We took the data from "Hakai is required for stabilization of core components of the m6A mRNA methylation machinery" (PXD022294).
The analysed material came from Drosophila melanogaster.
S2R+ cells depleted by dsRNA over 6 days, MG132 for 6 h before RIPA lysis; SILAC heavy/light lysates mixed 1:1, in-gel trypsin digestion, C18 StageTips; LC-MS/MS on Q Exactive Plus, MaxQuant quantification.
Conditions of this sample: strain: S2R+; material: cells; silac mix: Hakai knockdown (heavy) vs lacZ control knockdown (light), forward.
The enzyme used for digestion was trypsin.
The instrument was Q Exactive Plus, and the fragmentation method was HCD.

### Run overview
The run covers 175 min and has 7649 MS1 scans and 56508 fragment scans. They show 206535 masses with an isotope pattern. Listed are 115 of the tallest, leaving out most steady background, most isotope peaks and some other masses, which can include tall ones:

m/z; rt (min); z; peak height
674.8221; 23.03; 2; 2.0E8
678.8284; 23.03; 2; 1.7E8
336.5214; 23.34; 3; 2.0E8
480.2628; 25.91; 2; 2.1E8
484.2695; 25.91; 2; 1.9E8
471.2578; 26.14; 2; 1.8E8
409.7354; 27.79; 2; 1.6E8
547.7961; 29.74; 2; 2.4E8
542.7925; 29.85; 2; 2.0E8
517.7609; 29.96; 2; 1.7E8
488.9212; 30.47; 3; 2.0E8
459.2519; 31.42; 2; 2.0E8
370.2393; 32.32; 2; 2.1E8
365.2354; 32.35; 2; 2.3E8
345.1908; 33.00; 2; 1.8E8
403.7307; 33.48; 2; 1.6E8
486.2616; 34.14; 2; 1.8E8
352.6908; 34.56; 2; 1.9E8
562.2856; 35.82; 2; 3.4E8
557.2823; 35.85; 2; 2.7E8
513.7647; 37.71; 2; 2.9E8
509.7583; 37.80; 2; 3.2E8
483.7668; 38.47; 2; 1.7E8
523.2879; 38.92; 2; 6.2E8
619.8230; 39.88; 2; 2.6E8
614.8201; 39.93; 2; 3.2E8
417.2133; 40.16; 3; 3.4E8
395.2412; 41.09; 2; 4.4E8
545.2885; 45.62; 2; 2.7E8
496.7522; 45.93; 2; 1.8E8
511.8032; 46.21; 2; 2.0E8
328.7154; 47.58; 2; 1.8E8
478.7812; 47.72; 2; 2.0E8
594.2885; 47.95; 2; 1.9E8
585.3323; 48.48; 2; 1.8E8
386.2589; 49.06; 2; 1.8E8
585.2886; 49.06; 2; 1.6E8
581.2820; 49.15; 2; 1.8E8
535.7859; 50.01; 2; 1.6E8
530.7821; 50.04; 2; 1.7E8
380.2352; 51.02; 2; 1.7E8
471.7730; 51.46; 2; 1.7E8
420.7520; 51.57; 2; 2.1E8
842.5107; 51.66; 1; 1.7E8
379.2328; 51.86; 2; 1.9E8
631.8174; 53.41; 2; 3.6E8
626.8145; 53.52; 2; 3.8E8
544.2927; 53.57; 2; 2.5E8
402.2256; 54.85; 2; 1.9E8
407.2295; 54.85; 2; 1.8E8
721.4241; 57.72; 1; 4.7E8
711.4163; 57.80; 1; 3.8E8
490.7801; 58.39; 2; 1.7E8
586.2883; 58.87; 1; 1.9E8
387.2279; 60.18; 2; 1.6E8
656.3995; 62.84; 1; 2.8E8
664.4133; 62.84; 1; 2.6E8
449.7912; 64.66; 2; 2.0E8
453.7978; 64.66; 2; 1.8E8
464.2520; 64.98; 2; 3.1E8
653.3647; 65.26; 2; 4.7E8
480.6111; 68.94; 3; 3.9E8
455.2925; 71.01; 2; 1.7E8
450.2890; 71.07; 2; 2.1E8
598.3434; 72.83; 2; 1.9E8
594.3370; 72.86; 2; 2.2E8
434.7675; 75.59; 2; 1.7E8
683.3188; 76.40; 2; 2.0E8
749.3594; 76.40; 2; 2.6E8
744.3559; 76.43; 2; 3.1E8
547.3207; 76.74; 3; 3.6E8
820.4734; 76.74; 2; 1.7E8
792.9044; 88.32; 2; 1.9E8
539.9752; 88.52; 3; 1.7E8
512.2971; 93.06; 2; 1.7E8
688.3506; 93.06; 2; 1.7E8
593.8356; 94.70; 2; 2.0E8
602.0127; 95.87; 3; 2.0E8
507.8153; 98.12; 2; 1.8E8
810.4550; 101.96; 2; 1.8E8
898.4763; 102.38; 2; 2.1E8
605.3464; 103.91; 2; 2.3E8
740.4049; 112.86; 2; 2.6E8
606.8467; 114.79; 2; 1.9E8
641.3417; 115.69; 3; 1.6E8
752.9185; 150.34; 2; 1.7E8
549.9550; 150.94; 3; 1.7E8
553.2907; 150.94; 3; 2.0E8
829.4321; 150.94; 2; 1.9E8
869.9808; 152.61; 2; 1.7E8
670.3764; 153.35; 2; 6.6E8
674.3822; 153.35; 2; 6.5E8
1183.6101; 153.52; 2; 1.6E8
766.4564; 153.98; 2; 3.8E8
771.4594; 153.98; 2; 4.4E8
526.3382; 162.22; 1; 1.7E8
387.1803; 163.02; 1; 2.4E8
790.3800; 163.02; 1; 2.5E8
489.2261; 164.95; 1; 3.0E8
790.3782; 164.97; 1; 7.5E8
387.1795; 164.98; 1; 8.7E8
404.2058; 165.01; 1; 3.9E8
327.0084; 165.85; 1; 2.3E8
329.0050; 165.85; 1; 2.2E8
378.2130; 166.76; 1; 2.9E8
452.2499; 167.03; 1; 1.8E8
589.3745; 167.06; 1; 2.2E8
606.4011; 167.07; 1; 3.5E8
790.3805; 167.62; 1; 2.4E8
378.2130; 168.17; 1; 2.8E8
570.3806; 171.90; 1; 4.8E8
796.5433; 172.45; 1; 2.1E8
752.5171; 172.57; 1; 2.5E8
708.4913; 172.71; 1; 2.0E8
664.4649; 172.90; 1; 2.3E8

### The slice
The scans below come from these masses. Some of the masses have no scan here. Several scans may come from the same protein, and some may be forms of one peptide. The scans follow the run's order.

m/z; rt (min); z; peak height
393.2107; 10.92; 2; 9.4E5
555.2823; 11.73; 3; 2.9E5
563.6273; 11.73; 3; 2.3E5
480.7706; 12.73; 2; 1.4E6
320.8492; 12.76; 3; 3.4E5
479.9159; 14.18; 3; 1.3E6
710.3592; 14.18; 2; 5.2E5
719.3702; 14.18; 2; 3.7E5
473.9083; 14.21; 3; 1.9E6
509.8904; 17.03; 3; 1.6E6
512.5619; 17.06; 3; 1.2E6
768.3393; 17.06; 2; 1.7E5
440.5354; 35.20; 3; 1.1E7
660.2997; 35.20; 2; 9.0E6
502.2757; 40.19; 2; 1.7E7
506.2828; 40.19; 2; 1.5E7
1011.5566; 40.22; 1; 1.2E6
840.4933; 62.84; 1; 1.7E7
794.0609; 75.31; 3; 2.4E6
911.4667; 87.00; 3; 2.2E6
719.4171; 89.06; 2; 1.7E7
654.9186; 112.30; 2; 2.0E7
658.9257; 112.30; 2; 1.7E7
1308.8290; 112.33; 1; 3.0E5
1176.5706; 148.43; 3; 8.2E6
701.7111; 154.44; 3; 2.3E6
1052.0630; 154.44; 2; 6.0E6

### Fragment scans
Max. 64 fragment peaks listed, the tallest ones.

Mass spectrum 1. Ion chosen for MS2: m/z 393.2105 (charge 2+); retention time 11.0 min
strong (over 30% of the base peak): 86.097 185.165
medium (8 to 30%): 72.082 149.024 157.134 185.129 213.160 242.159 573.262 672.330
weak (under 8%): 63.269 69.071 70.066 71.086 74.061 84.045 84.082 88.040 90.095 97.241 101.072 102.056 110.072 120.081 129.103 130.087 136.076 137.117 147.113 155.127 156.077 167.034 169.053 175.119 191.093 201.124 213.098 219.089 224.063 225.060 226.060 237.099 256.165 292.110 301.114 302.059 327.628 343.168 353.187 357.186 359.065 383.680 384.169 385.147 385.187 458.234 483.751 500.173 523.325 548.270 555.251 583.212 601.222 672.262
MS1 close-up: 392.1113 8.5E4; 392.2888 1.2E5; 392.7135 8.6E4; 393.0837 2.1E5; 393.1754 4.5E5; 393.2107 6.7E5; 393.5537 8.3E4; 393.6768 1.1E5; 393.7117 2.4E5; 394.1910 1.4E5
Peptide call: IVDTDSK(+8.01), 0.99
Fragment assignments: immonium V = 72.082, immonium T = 74.061, immonium L/I = 86.097, immonium D = 88.040, y1-H2O = 137.117, y1 = 155.127, a2 = 185.165, b2 = 213.160, y2 = 242.159, y3 = 357.186, y4 = 458.234, y5-H2O = 555.251, y5 = 573.262, y6 = 672.330

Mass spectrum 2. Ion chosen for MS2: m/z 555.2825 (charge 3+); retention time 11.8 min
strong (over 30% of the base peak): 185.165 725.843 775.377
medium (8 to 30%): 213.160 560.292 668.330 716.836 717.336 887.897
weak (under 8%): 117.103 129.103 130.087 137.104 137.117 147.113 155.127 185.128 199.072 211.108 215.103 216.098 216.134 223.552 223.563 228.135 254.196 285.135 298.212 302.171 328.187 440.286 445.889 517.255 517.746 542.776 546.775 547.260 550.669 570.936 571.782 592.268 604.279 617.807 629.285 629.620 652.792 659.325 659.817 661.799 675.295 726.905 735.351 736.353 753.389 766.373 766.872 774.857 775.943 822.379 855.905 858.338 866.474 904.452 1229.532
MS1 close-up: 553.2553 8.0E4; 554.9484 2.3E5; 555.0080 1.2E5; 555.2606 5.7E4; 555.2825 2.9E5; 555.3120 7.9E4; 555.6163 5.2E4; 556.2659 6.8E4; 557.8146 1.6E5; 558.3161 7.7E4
Peptide call: IVDTDSKQTQERDK isolated at M+1, 0.99
Fragment assignments: y1-H2O = 129.103, y1-NH3 = 130.087, y1 = 147.113, a2 = 185.165, b2 = 213.160, VD internal = 215.103, SK internal = 216.134, b3 = 328.187, y11+++ = 445.889, y13+++ = 517.255, y9++ = 560.292, y10++ = 617.807, y11-H2O++ = 659.325, y11-NH3++ = 659.817, y11++ = 668.330, y12-H2O++ = 716.836, y12-NH3++ = 717.336, y12++ = 725.843, y13-H2O++ = 766.373, y13-NH3++ = 766.872, y13++ = 775.377, y7 = 904.452

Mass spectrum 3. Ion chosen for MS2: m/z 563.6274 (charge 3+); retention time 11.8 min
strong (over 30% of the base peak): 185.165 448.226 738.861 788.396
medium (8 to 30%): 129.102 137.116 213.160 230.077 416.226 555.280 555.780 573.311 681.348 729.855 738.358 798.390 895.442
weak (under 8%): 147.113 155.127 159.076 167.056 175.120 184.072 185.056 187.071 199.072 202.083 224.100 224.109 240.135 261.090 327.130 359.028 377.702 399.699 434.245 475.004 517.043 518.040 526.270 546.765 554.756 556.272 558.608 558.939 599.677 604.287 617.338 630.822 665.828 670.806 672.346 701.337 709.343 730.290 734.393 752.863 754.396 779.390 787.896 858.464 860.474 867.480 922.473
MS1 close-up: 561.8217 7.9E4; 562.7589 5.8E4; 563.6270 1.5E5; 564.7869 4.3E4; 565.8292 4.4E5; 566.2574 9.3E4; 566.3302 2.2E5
Peptide call: IVDTDSK(+8.01)QTQER(+10.01)DK(+8.01), 0.99
Fragment assignments: y1-H2O = 137.116, y1 = 155.127, a2 = 185.165, b2 = 213.160, y9++ = 573.311, y10++ = 630.822, y11-H2O++ = 672.346, y11++ = 681.348, y12-H2O++ = 729.855, y12++ = 738.861, y13-H2O++ = 779.390, y13++ = 788.396, y7 = 922.473

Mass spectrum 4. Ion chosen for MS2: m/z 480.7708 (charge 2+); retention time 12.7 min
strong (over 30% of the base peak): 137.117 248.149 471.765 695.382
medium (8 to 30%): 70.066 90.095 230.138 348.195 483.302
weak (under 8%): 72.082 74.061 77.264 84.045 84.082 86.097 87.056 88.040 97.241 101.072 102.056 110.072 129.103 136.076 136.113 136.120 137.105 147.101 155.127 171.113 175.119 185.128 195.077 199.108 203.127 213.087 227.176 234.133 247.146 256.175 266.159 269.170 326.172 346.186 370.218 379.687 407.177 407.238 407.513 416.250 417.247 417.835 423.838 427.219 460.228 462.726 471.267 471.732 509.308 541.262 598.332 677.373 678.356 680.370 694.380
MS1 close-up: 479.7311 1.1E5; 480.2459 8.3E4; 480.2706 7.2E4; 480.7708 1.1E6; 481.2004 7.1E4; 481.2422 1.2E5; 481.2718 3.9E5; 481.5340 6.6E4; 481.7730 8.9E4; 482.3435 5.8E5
Peptide call: EK(+8.01)PDLTNK(+8.01), 0.99
Fragment assignments: immonium P = 70.066, immonium T = 74.061, immonium E-H2O = 84.045, immonium L/I = 86.097, immonium N = 87.056, immonium D = 88.040, a1 = 102.056, y1-H2O = 137.117, y1 = 155.127, PD internal = 213.087, b2-H2O = 248.149, b2 = 266.159, y2 = 269.170, PDL internal = 326.172, b3-NH3 = 346.186, y6++ = 348.195, y3 = 370.218, y7++ = 416.250, PDLT internal = 427.219, b4-H2O = 460.228, parent-H2O++ = 471.765, y4 = 483.302, PDLTN internal = 541.262, y5 = 598.332, y6-H2O = 677.373, y6-NH3 = 678.356, y6 = 695.382

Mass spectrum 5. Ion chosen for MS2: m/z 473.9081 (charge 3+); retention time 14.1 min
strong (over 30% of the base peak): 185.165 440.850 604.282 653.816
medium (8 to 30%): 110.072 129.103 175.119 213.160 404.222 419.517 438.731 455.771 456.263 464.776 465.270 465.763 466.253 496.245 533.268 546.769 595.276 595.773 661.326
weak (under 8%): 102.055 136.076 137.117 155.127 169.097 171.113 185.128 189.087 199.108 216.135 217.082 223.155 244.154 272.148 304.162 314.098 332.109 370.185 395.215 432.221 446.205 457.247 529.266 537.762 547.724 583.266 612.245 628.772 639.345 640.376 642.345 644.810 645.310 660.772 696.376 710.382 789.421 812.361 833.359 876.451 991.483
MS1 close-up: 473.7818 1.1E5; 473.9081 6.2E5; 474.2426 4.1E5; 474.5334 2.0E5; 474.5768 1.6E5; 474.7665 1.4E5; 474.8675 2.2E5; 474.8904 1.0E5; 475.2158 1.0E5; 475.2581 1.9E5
Compared with scan 1, the neutral mass is about 634.30 Da heavier. Shared peaks include that scan's b2. Shifted by that mass: that scan's y1 to 789.421 (y6 here), y2 to 876.451 (y7 here), y3 to 991.483 (y8 here).
Peptide call: IVDTDSKQTQER, 0.99
Fragment assignments: immonium E = 102.055, y1 = 175.119, a2 = 185.165, DT-CO internal = 189.087, b2 = 213.160, SK internal = 216.135, DT internal = 217.082, y2 = 304.162, DTD-H2O internal = 314.098, DTD internal = 332.109, y6++ = 395.215, y3 = 432.221, y7++ = 438.731, y8++ = 496.245, y4 = 533.268, y9-H2O++ = 537.762, y9++ = 546.769, y10-H2O++ = 595.276, y10-NH3++ = 595.773, y10++ = 604.282, y11-H2O++ = 644.810, y11-H2O++ iso1 = 645.310, y11++ = 653.816, y5 = 661.326, y6 = 789.421, y7 = 876.451, y8 = 991.483

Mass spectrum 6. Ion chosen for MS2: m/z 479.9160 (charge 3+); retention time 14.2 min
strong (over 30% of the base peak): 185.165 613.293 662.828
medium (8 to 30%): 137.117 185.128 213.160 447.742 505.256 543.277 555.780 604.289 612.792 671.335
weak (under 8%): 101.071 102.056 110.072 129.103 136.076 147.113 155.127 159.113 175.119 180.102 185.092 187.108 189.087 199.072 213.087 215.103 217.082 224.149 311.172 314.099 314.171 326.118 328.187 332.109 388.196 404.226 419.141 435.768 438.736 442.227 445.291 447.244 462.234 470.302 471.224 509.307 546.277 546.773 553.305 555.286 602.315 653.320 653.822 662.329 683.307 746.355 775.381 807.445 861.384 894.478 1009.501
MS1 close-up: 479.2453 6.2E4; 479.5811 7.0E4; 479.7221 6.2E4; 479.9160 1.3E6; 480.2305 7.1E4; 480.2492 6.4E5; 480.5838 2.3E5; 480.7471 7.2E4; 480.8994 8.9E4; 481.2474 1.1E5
Against scan 3, the neutral mass is about 251.13 Da lighter. The peaks in common include that scan's b2. Moved by the same mass, divided by the ion's charge: scan 3's y7 to 671.335 (y5 here), y9++ to 447.742 (y7++ here), y10++ to 505.256 (y8++ here), y11++ to 555.780 (y9++ here), y12++ to 613.293 (y10++ here).
Peptide call: IVDTDSK(+8.01)QTQER(+10.01), 0.99
Fragment assignments: immonium Q = 101.071, immonium E = 102.056, y1 = 185.128, a2 = 185.165, VD-CO internal = 187.108, DT-CO internal = 189.087, DT-H2O internal = 199.072, b2 = 213.160, VD internal = 215.103, DT internal = 217.082, SK(+8.01) internal = 224.149, DTD-H2O internal = 314.099, y2 = 314.171, b3 = 328.187, DTD internal = 332.109, y6++ = 404.226, DTDS internal = 419.141, y7-H2O++ = 438.736, y3 = 442.227, y7++ = 447.742, y8++ = 505.256, y4 = 543.277, y9-H2O++ = 546.773, y9++ = 555.780, y10-H2O++ = 604.289, y10++ = 613.293, y5-H2O = 653.320, y11-H2O++ = 653.822, y11++ = 662.828, y5 = 671.335, y6 = 807.445, y7 = 894.478, y8 = 1009.501

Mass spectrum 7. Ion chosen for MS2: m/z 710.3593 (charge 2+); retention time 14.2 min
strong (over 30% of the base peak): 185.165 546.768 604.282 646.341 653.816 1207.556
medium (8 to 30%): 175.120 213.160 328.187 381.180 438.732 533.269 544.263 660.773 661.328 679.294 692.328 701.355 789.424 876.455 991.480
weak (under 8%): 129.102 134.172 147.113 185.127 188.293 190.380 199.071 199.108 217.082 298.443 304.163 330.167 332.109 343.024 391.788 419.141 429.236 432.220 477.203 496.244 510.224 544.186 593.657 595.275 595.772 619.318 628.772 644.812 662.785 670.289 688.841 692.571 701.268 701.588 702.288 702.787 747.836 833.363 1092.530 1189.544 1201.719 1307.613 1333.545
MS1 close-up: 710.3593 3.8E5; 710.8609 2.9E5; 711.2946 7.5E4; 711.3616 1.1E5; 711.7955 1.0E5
Same neutral mass as scan 5, in a different charge state and at about the same time. The peaks in common include scan 5's y6, y7, y7++, y8, y8++, y9++, y10++ and y11++.
Peptide call: IVDTDSKQTQER, 0.99
Fragment assignments: y1 = 175.120, a2 = 185.165, DT-H2O internal = 199.071, b2 = 213.160, DT internal = 217.082, y2 = 304.163, b3 = 328.187, DTD internal = 332.109, DTDS internal = 419.141, b4 = 429.236, y3 = 432.220, y7++ = 438.732, y8++ = 496.244, y4 = 533.269, b5 = 544.263, y9++ = 546.768, y10-H2O++ = 595.275, y10-NH3++ = 595.772, y10++ = 604.282, y11-H2O++ = 644.812, y11++ = 653.816, y5 = 661.328, parent-H2O++ = 701.355, y6 = 789.424, y7 = 876.455, y8 = 991.480, y9 = 1092.530, y10-H2O = 1189.544, y10 = 1207.556

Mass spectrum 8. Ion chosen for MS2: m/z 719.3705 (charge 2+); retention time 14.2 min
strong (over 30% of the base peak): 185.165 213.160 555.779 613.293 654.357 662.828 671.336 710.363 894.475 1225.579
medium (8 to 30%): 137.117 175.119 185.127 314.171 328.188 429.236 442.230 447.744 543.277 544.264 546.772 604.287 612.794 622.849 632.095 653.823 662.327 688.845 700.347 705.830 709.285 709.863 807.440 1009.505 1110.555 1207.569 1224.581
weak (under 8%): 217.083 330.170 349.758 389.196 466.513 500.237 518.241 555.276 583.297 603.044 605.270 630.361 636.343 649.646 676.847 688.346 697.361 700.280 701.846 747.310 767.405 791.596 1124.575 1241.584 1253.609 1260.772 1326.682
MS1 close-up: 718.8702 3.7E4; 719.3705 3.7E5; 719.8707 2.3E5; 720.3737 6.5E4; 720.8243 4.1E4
Same neutral mass as scan 6, in a different charge state and at about the same time. The peaks in common include scan 6's y5, y6, y7, y7++, y8, y9++, y10++ and y11++.
Peptide call: IVDTDSK(+8.01)QTQER(+10.01), 0.99
Fragment assignments: y1 = 185.127, a2 = 185.165, b2 = 213.160, DT internal = 217.083, y2 = 314.171, b3 = 328.188, b4 = 429.236, y3 = 442.230, y7++ = 447.744, y4 = 543.277, b5 = 544.264, y9-H2O++ = 546.772, y9++ = 555.779, y10-H2O++ = 604.287, y10++ = 613.293, y11-H2O++ = 653.823, y11++ = 662.828, y5 = 671.336, parent-H2O++ = 710.363, b7 = 767.405, y6 = 807.440, y7 = 894.475, y8 = 1009.505, y9 = 1110.555, b10 = 1124.575, y10-H2O = 1207.569, y10 = 1225.579, b11 = 1253.609

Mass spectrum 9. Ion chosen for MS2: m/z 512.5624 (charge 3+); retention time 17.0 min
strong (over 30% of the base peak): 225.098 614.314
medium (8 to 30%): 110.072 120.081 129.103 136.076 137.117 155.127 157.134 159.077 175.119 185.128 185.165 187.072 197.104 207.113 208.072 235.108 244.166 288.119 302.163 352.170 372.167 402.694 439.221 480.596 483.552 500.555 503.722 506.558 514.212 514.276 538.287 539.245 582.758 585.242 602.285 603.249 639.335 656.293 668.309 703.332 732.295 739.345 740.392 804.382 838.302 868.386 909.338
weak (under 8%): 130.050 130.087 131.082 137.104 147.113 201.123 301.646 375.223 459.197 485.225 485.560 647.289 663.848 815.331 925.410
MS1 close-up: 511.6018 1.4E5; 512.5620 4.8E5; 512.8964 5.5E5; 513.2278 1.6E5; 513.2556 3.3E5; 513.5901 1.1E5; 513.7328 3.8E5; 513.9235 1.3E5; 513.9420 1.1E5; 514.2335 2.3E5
Peptide call: SHFSSGETTYHM(+15.99)K(+8.01), 0.99
Fragment assignments: immonium H = 110.072, immonium F = 120.081, immonium Y = 136.076, y1-H2O = 137.117, y1 = 155.127, GE-CO internal = 159.077, GE internal = 187.072, a2 = 197.104, FS-CO internal = 207.113, b2 = 225.098, FS internal = 235.108, GET internal = 288.119, y4++ = 301.646, y2 = 302.163, y5++ = 352.170, b3 = 372.167, y3-CH4SO = 375.223, y6++ = 402.694, y3 = 439.221, b4 = 459.197, y12+++ = 483.552, parent-H2O+++ = 506.558, y4-CH4SO = 538.287, y9++ = 539.245, y10++ = 582.758, b6-H2O = 585.242, y4 = 602.285, b6 = 603.249, y5-CH4SO = 639.335, y11-H2O++ = 647.289, y11++ = 656.293, y5 = 703.332, b7 = 732.295, y6 = 804.382, b8-H2O = 815.331

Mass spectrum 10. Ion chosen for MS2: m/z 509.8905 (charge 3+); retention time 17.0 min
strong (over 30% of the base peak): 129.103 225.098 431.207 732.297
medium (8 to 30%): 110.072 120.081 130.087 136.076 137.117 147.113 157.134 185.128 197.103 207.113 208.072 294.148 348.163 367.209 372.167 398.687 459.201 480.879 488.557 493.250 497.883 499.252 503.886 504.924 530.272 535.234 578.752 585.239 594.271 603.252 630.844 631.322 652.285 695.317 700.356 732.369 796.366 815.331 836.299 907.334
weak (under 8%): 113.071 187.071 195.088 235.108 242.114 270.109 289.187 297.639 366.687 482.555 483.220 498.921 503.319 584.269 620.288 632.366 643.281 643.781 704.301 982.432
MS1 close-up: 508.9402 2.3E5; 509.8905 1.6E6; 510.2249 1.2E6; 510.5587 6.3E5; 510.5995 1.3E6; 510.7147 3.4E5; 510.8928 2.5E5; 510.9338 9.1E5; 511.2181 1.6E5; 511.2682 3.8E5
Compared with scan 9, this peptide measures about 8.02 Da lighter. Recurring here: scan 9's b2, b3, b4, b6 and b7. Moved by the same mass, divided by the ion's charge: that scan's y1 to 147.113, y2 to 294.148, y3 to 431.207, y4 to 594.271, y4++ to 297.639.
Peptide call: SHFSSGETTYHM(+15.99)K, 0.99
Fragment assignments: immonium H = 110.072, immonium F = 120.081, y1-H2O = 129.103, y1-NH3 = 130.087, immonium Y = 136.076, y1 = 147.113, GE internal = 187.071, a2 = 197.103, FS-CO internal = 207.113, b2 = 225.098, FS internal = 235.108, y2 = 294.148, y4++ = 297.639, y5++ = 348.163, y6-CH4SO++ = 366.687, y3-CH4SO = 367.209, b3 = 372.167, y6++ = 398.687, y3 = 431.207, b4 = 459.201, y12+++ = 480.879, parent-CH4SO+++ = 488.557, parent-H2O+++ = 503.886, y4-CH4SO = 530.272, y9++ = 535.234, y10++ = 578.752, b6-H2O = 585.239, y4 = 594.271, b6 = 603.252, y11-CH4SO++ = 620.288, y5-CH4SO = 631.322, y11-H2O++ = 643.281, y11-H2O++ iso1 = 643.781, y11++ = 652.285, y5 = 695.317, a7 = 704.301, b7 = 732.297, y6-CH4SO = 732.369, y6 = 796.366, b8-H2O = 815.331, y8 = 982.432

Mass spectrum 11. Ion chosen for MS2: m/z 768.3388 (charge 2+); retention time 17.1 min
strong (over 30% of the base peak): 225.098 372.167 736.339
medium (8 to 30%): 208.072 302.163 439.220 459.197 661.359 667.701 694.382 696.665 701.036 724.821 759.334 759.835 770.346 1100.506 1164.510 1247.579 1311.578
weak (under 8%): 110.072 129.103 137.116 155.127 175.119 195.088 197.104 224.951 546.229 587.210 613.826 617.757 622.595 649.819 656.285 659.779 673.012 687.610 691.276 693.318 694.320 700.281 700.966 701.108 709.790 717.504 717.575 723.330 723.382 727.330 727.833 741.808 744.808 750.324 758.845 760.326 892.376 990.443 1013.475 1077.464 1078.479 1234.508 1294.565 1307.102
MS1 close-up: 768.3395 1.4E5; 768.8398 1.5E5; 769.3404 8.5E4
Same neutral mass as scan 9, at another charge and at about the same time. The peaks in common include that scan's b2, b3, b4, y1, y2, y3 and y11++.
Peptide call: SHFSSGETTYHM(+15.99)K(+8.01), 0.99
Fragment assignments: immonium H = 110.072, y1-H2O = 137.116, y1 = 155.127, a2 = 197.104, b2 = 225.098, y2 = 302.163, b3 = 372.167, y3 = 439.220, b4 = 459.197, b5 = 546.229, b11++ = 617.757, y11++ = 656.285, b12++ = 691.276, y12++ = 724.821, parent-CH4SO++ = 736.339, parent-H2O++ = 759.334, parent-H2O++ iso1 = 759.835, y8 = 990.443, y9-CH4SO = 1013.475, y9 = 1077.464, y10-CH4SO = 1100.506, y10 = 1164.510, b11 = 1234.508, y11-CH4SO = 1247.579, y11-NH3 = 1294.565, y11 = 1311.578

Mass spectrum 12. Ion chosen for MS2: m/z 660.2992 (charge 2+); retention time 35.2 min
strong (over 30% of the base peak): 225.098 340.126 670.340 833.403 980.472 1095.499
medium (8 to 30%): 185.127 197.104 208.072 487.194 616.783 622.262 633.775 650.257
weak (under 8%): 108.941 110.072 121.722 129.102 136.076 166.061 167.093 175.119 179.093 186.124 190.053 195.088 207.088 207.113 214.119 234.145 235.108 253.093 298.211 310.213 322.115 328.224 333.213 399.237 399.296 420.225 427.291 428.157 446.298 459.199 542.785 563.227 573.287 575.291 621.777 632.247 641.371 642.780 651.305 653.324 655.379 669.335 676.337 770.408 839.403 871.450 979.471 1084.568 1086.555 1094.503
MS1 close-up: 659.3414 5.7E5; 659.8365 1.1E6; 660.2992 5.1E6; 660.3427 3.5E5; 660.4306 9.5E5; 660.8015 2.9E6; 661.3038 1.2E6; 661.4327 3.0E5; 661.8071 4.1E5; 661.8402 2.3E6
Peptide call: SHDFYPGTTER(+10.01), 0.99
Fragment assignments: immonium H = 110.072, immonium Y = 136.076, y1 = 185.127, a2 = 197.104, b2-H2O = 207.088, b2 = 225.098, HD internal = 253.093, b3-H2O = 322.115, b3 = 340.126, a4 = 459.199, b4 = 487.194, HDFY internal = 563.227, y5 = 573.287, y10++ = 616.783, a5 = 622.262, b5-H2O = 632.247, b5 = 650.257, y6 = 670.340, y7 = 833.403, y8 = 980.472, y9 = 1095.499

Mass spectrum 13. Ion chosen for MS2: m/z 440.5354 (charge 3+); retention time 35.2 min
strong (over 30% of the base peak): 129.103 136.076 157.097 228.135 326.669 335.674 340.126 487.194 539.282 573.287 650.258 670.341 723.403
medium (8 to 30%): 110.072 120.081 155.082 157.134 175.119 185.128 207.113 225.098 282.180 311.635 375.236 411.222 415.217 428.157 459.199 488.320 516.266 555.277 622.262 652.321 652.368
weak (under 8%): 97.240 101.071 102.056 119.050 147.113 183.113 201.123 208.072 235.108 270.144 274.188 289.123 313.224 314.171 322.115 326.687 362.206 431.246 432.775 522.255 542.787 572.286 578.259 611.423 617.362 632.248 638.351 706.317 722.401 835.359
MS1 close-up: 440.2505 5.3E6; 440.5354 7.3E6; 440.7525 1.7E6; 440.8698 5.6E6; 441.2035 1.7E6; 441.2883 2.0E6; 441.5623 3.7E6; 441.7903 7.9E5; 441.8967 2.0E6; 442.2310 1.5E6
Same neutral mass as scan 12, at another charge and at about the same time. The peaks in common include that scan's b2, b3, b4, b5, y1, y5 and y6.
Peptide call: SHDFYPGTTER(+10.01), 0.99
Fragment assignments: immonium E = 102.056, immonium H = 110.072, immonium F = 120.081, immonium Y = 136.076, PG internal = 155.082, y1 = 185.128, b2 = 225.098, y2 = 314.171, b3-H2O = 322.115, y6-H2O++ = 326.669, y6++ = 335.674, b3 = 340.126, y3 = 415.217, a4 = 459.199, b4 = 487.194, y4 = 516.266, y5-H2O = 555.277, y5 = 573.287, a5 = 622.262, b5-H2O = 632.248, b5 = 650.258, y6 = 670.341

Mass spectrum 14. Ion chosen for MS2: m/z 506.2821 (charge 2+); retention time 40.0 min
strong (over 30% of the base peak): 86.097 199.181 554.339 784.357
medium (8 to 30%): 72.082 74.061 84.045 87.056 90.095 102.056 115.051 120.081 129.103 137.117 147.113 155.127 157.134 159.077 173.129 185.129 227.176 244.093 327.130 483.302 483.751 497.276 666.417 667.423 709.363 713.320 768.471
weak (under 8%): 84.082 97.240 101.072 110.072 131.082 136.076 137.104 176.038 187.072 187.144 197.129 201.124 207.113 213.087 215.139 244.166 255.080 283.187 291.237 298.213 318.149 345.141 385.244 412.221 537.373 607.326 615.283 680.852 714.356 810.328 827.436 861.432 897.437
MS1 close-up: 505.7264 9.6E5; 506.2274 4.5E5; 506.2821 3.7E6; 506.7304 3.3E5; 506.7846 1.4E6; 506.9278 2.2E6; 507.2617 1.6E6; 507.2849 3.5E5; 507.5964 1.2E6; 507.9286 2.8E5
Peptide call: GGETIASLQK(+8.01), 0.99
Fragment assignments: immonium T = 74.061, immonium E-H2O = 84.045, immonium L/I = 86.097, a2 = 87.056, immonium Q = 101.072, immonium E = 102.056, b2 = 115.051, y1-H2O = 137.117, y1 = 155.127, b3 = 244.093, y2 = 283.187, b4-H2O = 327.130, b4 = 345.141, IASL internal = 385.244, y4 = 483.302, parent-H2O++ = 497.276, y5 = 554.339, y6 = 667.423, y7 = 768.471

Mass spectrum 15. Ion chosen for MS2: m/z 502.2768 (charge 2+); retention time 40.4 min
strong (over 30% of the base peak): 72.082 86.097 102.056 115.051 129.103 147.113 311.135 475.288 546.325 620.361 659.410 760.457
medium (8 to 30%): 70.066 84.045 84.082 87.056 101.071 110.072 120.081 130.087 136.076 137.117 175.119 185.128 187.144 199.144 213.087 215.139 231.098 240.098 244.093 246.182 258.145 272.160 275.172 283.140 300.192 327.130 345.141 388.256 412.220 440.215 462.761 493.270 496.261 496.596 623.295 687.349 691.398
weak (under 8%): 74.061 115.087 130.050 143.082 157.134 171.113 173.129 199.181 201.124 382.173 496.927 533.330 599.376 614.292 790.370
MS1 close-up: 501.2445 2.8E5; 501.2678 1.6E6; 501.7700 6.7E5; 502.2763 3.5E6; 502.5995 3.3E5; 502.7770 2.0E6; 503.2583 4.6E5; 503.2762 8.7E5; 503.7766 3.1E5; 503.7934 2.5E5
Compared with scan 14, this peptide measures about 8.01 Da lighter. The peaks in common include that scan's b2, b3 and b4. Moved by the same mass: that scan's y1 to 147.113, y2 to 275.172, y4 to 475.288, y5 to 546.325, y6 to 659.410.
Peptide call: GGETIASLQK, 0.99
Fragment assignments: immonium T = 74.061, immonium E-H2O = 84.045, immonium K-NH3 = 84.082, immonium L/I = 86.097, a2 = 87.056, immonium Q = 101.071, immonium E = 102.056, b2 = 115.051, y1-H2O = 129.103, y1-NH3 = 130.087, y1 = 147.113, IA-CO internal = 157.134, SL-CO internal = 173.129, IA internal = 185.128, TI-CO internal = 187.144, SL internal = 201.124, ET-H2O internal = 213.087, TI internal = 215.139, ET internal = 231.098, b3 = 244.093, y2-NH3 = 258.145, IAS internal = 272.160, y2 = 275.172, b4-H2O = 327.130, b4 = 345.141, y3 = 388.256, b5-H2O = 440.215, y4 = 475.288, parent-H2O++ = 493.270, y5 = 546.325, y6 = 659.410, y7 = 760.457

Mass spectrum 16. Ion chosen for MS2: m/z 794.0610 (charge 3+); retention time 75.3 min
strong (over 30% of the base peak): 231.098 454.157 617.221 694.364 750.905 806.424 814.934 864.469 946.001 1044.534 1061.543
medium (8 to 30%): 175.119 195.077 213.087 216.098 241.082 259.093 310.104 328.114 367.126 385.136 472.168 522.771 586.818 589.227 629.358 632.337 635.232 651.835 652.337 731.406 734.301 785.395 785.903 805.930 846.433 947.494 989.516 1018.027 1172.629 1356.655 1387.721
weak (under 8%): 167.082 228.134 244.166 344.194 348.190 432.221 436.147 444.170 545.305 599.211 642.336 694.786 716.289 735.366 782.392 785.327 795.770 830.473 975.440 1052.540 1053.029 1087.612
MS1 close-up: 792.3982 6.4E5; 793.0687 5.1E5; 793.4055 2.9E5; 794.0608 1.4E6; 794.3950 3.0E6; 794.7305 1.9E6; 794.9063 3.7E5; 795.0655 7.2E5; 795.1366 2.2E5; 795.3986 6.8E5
Peptide call: EESGSYVQISQKPTDVSLQER, 0.99
Fragment assignments: y1 = 175.119, SQ internal = 216.098, VQ internal = 228.134, a2 = 231.098, b2-H2O = 241.082, b2 = 259.093, b3-H2O = 328.114, SQK internal = 344.194, b4-H2O = 385.136, y3 = 432.221, b5-H2O = 472.168, y9++ = 522.771, y4 = 545.305, y10++ = 586.818, y5 = 632.337, b6-H2O = 635.232, y11-NH3++ = 642.336, y12++ = 694.364, y6 = 731.406, b7-H2O = 734.301, y13++ = 750.905, y14-H2O++ = 805.930, y14-NH3++ = 806.424, y14++ = 814.934, y7 = 846.433, y15++ = 864.469, y16++ = 946.001, b9-H2O = 975.440, y17++ = 989.516, y18++ = 1018.027, y9 = 1044.534, y19-H2O++ = 1052.540, y19-NH3++ = 1053.029, y19++ = 1061.543, y10 = 1172.629, y12 = 1387.721

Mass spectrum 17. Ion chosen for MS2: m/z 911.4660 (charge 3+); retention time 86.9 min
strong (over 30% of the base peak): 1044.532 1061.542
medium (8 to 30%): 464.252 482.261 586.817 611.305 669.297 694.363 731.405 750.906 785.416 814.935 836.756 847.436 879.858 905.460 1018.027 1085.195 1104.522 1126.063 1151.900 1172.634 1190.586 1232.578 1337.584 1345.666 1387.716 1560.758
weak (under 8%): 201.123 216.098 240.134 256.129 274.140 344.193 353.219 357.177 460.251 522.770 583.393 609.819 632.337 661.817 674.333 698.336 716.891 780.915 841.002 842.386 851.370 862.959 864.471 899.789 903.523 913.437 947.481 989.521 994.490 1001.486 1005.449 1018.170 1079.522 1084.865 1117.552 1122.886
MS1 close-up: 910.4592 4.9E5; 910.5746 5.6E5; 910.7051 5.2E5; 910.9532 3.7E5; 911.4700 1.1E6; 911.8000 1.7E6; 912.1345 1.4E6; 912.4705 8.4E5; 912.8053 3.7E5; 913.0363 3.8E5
Against scan 16, the neutral mass is about 352.22 Da heavier. Recurring here: scan 16's y12, y12++, y13++, y14++, y15++, y17++, y18++ and y19++. Moved by the same mass: that scan's b2 to 611.305 (b5 here).
Peptide call: (-17.03)-QIKEESGSYVQISQKPTDVSLQER, 0.99
Fragment assignments: IS internal = 201.123, SQ internal = 216.098, SQK internal = 344.193, b3 = 353.219, b4-H2O = 464.252, b4 = 482.261, y9++ = 522.770, y10++ = 586.817, b5 = 611.305, y5 = 632.337, y12++ = 694.363, b6 = 698.336, y6 = 731.405, y13++ = 750.906, y14++ = 814.935, y22+++ = 836.756, b8 = 842.386, y15++ = 864.471, parent-H2O+++ = 905.460, y8 = 947.481, y17++ = 989.521, b18++ = 1001.486, b9 = 1005.449, y18++ = 1018.027, y9 = 1044.532, y19++ = 1061.542, b10 = 1104.522, y20-NH3++ = 1117.552, y20++ = 1126.063, y10 = 1172.634, y21++ = 1190.586, b11 = 1232.578, b12 = 1345.666, y12 = 1387.716, b14 = 1560.758

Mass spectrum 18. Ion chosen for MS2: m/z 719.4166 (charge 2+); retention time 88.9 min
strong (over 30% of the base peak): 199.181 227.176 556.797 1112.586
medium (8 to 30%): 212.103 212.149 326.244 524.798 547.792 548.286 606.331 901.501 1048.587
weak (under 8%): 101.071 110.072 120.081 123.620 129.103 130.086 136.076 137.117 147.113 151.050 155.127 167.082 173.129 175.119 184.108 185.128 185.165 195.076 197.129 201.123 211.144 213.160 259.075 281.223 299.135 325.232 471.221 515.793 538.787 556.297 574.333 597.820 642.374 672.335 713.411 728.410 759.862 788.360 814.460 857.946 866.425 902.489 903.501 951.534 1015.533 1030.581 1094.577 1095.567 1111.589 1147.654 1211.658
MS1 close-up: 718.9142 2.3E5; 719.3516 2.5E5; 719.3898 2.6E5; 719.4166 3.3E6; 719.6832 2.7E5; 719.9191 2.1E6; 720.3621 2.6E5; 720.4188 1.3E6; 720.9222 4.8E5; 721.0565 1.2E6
Peptide call: ILVPNSTAGM(+15.99)IIGK(+8.01), 0.99
Fragment assignments: y1-H2O = 137.117, y1 = 155.127, PN-CO internal = 184.108, LV-CO internal = 185.165, VP internal = 197.129, a2 = 199.181, PN internal = 212.103, y2 = 212.149, LV internal = 213.160, b2 = 227.176, PNS internal = 299.135, y3 = 325.232, b3 = 326.244, PNSTA internal = 471.221, y11-CH4SO++ = 524.798, y11-H2O++ = 547.792, y11-NH3++ = 548.286, y11++ = 556.797, y12-CH4SO++ = 574.333, y12-NH3++ = 597.820, y12++ = 606.331, y6 = 642.374, y7 = 713.411, y8 = 814.460, y10-CH4SO = 951.534, y10 = 1015.533, y11-CH4SO = 1048.587, y11-H2O = 1094.577, y11 = 1112.586, y12-CH4SO = 1147.654, y12 = 1211.658

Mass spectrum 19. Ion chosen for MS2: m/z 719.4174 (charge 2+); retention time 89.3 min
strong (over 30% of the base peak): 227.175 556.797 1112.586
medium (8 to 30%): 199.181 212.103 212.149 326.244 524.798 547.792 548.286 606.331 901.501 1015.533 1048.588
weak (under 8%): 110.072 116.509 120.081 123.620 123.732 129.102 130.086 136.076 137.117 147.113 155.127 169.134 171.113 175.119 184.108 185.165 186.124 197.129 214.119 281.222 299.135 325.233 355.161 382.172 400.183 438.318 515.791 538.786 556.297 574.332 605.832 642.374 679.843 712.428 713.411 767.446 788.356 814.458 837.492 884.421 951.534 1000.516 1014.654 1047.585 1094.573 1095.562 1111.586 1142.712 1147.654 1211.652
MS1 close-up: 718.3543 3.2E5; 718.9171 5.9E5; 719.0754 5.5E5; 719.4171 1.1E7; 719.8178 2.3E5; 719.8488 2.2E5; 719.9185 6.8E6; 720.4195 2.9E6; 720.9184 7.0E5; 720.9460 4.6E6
The same precursor as scan 18 and at about the same time. The peaks in common include that scan's y6, y7, y8, y10, y11, y11++, y12 and y12++.
Peptide call: ILVPNSTAGM(+15.99)IIGK(+8.01), 0.99
Fragment assignments: y1-H2O = 137.117, y1 = 155.127, VP-CO internal = 169.134, IG internal = 171.113, PN-CO internal = 184.108, VP internal = 197.129, a2 = 199.181, PN internal = 212.103, y2 = 212.149, b2 = 227.175, PNS internal = 299.135, y3 = 325.233, b3 = 326.244, PNST internal = 400.183, y4 = 438.318, y11-CH4SO++ = 524.798, y11-H2O++ = 547.792, y11-NH3++ = 548.286, y11++ = 556.797, y12-CH4SO++ = 574.332, y12++ = 606.331, y6 = 642.374, y7 = 713.411, y8 = 814.458, y9-CH4SO = 837.492, y10-CH4SO = 951.534, b10 = 1000.516, y10 = 1015.533, y11-CH4SO = 1048.588, y11-H2O = 1094.573, y11-NH3 = 1095.562, y11 = 1112.586, y12-CH4SO = 1147.654, y12 = 1211.652

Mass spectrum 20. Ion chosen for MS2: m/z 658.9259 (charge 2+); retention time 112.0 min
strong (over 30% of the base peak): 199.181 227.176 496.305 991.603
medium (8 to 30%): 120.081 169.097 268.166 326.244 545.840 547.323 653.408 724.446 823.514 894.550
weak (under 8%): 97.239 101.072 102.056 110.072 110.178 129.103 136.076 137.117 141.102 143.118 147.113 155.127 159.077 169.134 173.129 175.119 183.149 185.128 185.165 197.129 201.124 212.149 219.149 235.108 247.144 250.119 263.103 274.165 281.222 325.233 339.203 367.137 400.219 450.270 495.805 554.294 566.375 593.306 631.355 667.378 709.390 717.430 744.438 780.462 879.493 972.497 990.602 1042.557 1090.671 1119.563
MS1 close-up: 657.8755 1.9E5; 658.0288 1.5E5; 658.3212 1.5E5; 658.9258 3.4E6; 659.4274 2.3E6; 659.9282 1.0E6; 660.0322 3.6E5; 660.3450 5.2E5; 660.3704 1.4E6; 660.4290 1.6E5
Peptide call: ILVPAVASGAIIGK(+8.01), 0.99
Fragment assignments: y1-H2O = 137.117, PA-CO internal = 141.102, y1 = 155.127, AS internal = 159.077, PA internal = 169.097, VP-CO internal = 169.134, AI internal = 185.128, VP internal = 197.129, a2 = 199.181, y2 = 212.149, b2 = 227.176, VPA internal = 268.166, y3 = 325.233, b3 = 326.244, PAVA internal = 339.203, y11++ = 496.305, y12++ = 545.840, y6 = 566.375, y7 = 653.408, y8 = 724.446, y9 = 823.514, y10 = 894.550, y11 = 991.603, y12 = 1090.671

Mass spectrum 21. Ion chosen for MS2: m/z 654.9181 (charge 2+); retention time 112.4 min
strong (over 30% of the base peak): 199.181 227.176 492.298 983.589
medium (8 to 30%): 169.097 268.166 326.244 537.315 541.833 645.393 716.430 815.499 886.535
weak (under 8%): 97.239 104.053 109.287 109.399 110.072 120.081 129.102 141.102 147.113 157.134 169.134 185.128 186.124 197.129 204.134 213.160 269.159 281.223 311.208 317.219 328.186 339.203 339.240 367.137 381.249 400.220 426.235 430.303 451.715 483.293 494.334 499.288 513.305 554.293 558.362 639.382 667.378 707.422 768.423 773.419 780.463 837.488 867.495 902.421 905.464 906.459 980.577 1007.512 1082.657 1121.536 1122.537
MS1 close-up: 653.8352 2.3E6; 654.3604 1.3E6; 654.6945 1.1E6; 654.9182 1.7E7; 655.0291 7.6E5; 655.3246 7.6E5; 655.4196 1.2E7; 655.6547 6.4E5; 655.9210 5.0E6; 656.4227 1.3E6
Compared with scan 20, this peptide measures about 8.02 Da lighter. Shared peaks include that scan's b2 and b3. Shifted by that mass: that scan's y1 to 147.113, y2 to 204.134, y3 to 317.219, y6 to 558.362, y7 to 645.393.
Peptide call: ILVPAVASGAIIGK, 0.99
Fragment assignments: y1-H2O = 129.102, PA-CO internal = 141.102, y1 = 147.113, AI-CO internal = 157.134, PA internal = 169.097, VP-CO internal = 169.134, AI internal = 185.128, y2-H2O = 186.124, VP internal = 197.129, a2 = 199.181, y2 = 204.134, LV internal = 213.160, b2 = 227.176, VPA internal = 268.166, y3 = 317.219, b3 = 326.244, PAVA internal = 339.203, LVPA internal = 381.249, PAVAS internal = 426.235, y4 = 430.303, y11-H2O++ = 483.293, y11++ = 492.298, b5 = 494.334, y12++ = 541.833, y6 = 558.362, y7 = 645.393, y8 = 716.430, y9 = 815.499, y10 = 886.535, y11 = 983.589, y12 = 1082.657

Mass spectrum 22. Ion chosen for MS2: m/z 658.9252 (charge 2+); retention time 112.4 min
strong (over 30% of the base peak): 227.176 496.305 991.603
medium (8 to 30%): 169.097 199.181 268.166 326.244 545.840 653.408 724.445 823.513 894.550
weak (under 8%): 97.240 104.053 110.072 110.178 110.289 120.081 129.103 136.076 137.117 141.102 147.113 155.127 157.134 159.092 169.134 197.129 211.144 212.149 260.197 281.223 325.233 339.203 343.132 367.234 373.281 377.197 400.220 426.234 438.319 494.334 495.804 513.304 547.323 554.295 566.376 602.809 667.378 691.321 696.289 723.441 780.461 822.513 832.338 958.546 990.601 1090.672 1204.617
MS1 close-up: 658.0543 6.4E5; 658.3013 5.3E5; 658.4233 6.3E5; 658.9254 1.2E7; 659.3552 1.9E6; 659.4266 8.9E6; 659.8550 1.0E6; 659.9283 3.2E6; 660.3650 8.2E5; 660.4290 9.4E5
Same precursor as scan 20 and at about the same time. The peaks in common include that scan's y7, y8, y9, y10, y11, y11++, y12 and y12++.
Peptide call: ILVPAVASGAIIGK(+8.01), 0.99
Fragment assignments: y1-H2O = 137.117, PA-CO internal = 141.102, y1 = 155.127, PA internal = 169.097, VP-CO internal = 169.134, VP internal = 197.129, a2 = 199.181, y2 = 212.149, b2 = 227.176, VPA internal = 268.166, y3 = 325.233, b3 = 326.244, PAVA internal = 339.203, VPAV internal = 367.234, PAVAS internal = 426.234, y4 = 438.319, b5 = 494.334, y11++ = 496.305, y12++ = 545.840, y6 = 566.376, y7 = 653.408, y8 = 724.445, y9 = 823.513, y10 = 894.550, y11 = 991.603, y12 = 1090.672

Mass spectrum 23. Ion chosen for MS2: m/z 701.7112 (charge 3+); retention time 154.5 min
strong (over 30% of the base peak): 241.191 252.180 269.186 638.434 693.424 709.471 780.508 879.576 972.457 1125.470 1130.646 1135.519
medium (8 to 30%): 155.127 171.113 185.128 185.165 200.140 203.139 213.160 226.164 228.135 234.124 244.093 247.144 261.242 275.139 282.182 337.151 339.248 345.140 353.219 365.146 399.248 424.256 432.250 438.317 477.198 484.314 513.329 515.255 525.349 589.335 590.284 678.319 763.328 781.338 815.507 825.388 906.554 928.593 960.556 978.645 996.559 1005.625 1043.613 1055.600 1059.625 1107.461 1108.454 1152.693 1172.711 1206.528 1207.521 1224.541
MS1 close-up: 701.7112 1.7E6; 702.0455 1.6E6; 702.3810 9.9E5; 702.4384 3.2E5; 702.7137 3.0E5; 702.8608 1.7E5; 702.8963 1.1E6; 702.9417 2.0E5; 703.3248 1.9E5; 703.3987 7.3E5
Peptide call: GSGYSETVTNEVVAALSVLAK(+8.01), 0.99
Fragment assignments: y1 = 155.127, VA internal = 171.113, AL internal = 185.128, VL-CO internal = 185.165, VL internal = 213.160, y2 = 226.164, NE internal = 244.093, a4 = 337.151, y3 = 339.248, TNE internal = 345.140, b4 = 365.146, y4 = 438.317, y5 = 525.349, y6 = 638.434, y7 = 709.471, b8-H2O = 763.328, y8 = 780.508, b8 = 781.338, y9 = 879.576, y10 = 978.645, b11-H2O = 1107.461, b11-NH3 = 1108.454, b11 = 1125.470, b12-H2O = 1206.528, b12-NH3 = 1207.521, b12 = 1224.541

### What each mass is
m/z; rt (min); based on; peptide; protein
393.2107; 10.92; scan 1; IVDTDSK(+8.01); ps
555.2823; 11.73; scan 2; IVDTDSKQTQERDK isolated at M+1; ps
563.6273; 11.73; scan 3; IVDTDSK(+8.01)QTQER(+10.01)DK(+8.01); ps
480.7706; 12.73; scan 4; EK(+8.01)PDLTNK(+8.01); ps
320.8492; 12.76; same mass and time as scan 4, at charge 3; EK(+8.01)PDLTNK(+8.01); ps
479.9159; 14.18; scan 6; IVDTDSK(+8.01)QTQER(+10.01); ps
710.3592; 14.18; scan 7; IVDTDSKQTQER; ps
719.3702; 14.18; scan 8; IVDTDSK(+8.01)QTQER(+10.01); ps
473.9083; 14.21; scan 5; IVDTDSKQTQER; ps
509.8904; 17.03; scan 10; SHFSSGETTYHM(+15.99)K; a variant or close relative of ps
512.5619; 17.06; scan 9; SHFSSGETTYHM(+15.99)K(+8.01); a variant or close relative of ps
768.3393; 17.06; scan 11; SHFSSGETTYHM(+15.99)K(+8.01); a variant or close relative of ps
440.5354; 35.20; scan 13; SHDFYPGTTER(+10.01); ps
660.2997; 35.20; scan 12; SHDFYPGTTER(+10.01); ps
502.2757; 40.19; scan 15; GGETIASLQK; ps
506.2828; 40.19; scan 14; GGETIASLQK(+8.01); ps
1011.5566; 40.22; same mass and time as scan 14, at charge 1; GGETIASLQK(+8.01); ps
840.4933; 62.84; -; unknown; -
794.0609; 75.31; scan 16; EESGSYVQISQKPTDVSLQER; ps
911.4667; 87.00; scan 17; (-17.03)-QIKEESGSYVQISQKPTDVSLQER; ps
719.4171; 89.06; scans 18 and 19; ILVPNSTAGM(+15.99)IIGK(+8.01); ps
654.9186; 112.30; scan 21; ILVPAVASGAIIGK; ps
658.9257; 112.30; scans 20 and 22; ILVPAVASGAIIGK(+8.01); ps
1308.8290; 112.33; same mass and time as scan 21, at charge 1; ILVPAVASGAIIGK; ps
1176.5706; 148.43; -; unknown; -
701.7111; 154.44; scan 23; GSGYSETVTNEVVAALSVLAK(+8.01); ps
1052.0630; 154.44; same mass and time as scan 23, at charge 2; GSGYSETVTNEVVAALSVLAK(+8.01); ps

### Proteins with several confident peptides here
- Scans 1, 2, 3, 4, 5, 6, 7, 8, 9, 10, 11, 12, 13, 14, 15, 16, 17, 18, 19, 20, 21, 22 and 23: 12 peptides of RNA-binding protein Pasilla (ps, A0A0B4KGY6) or of its close relatives.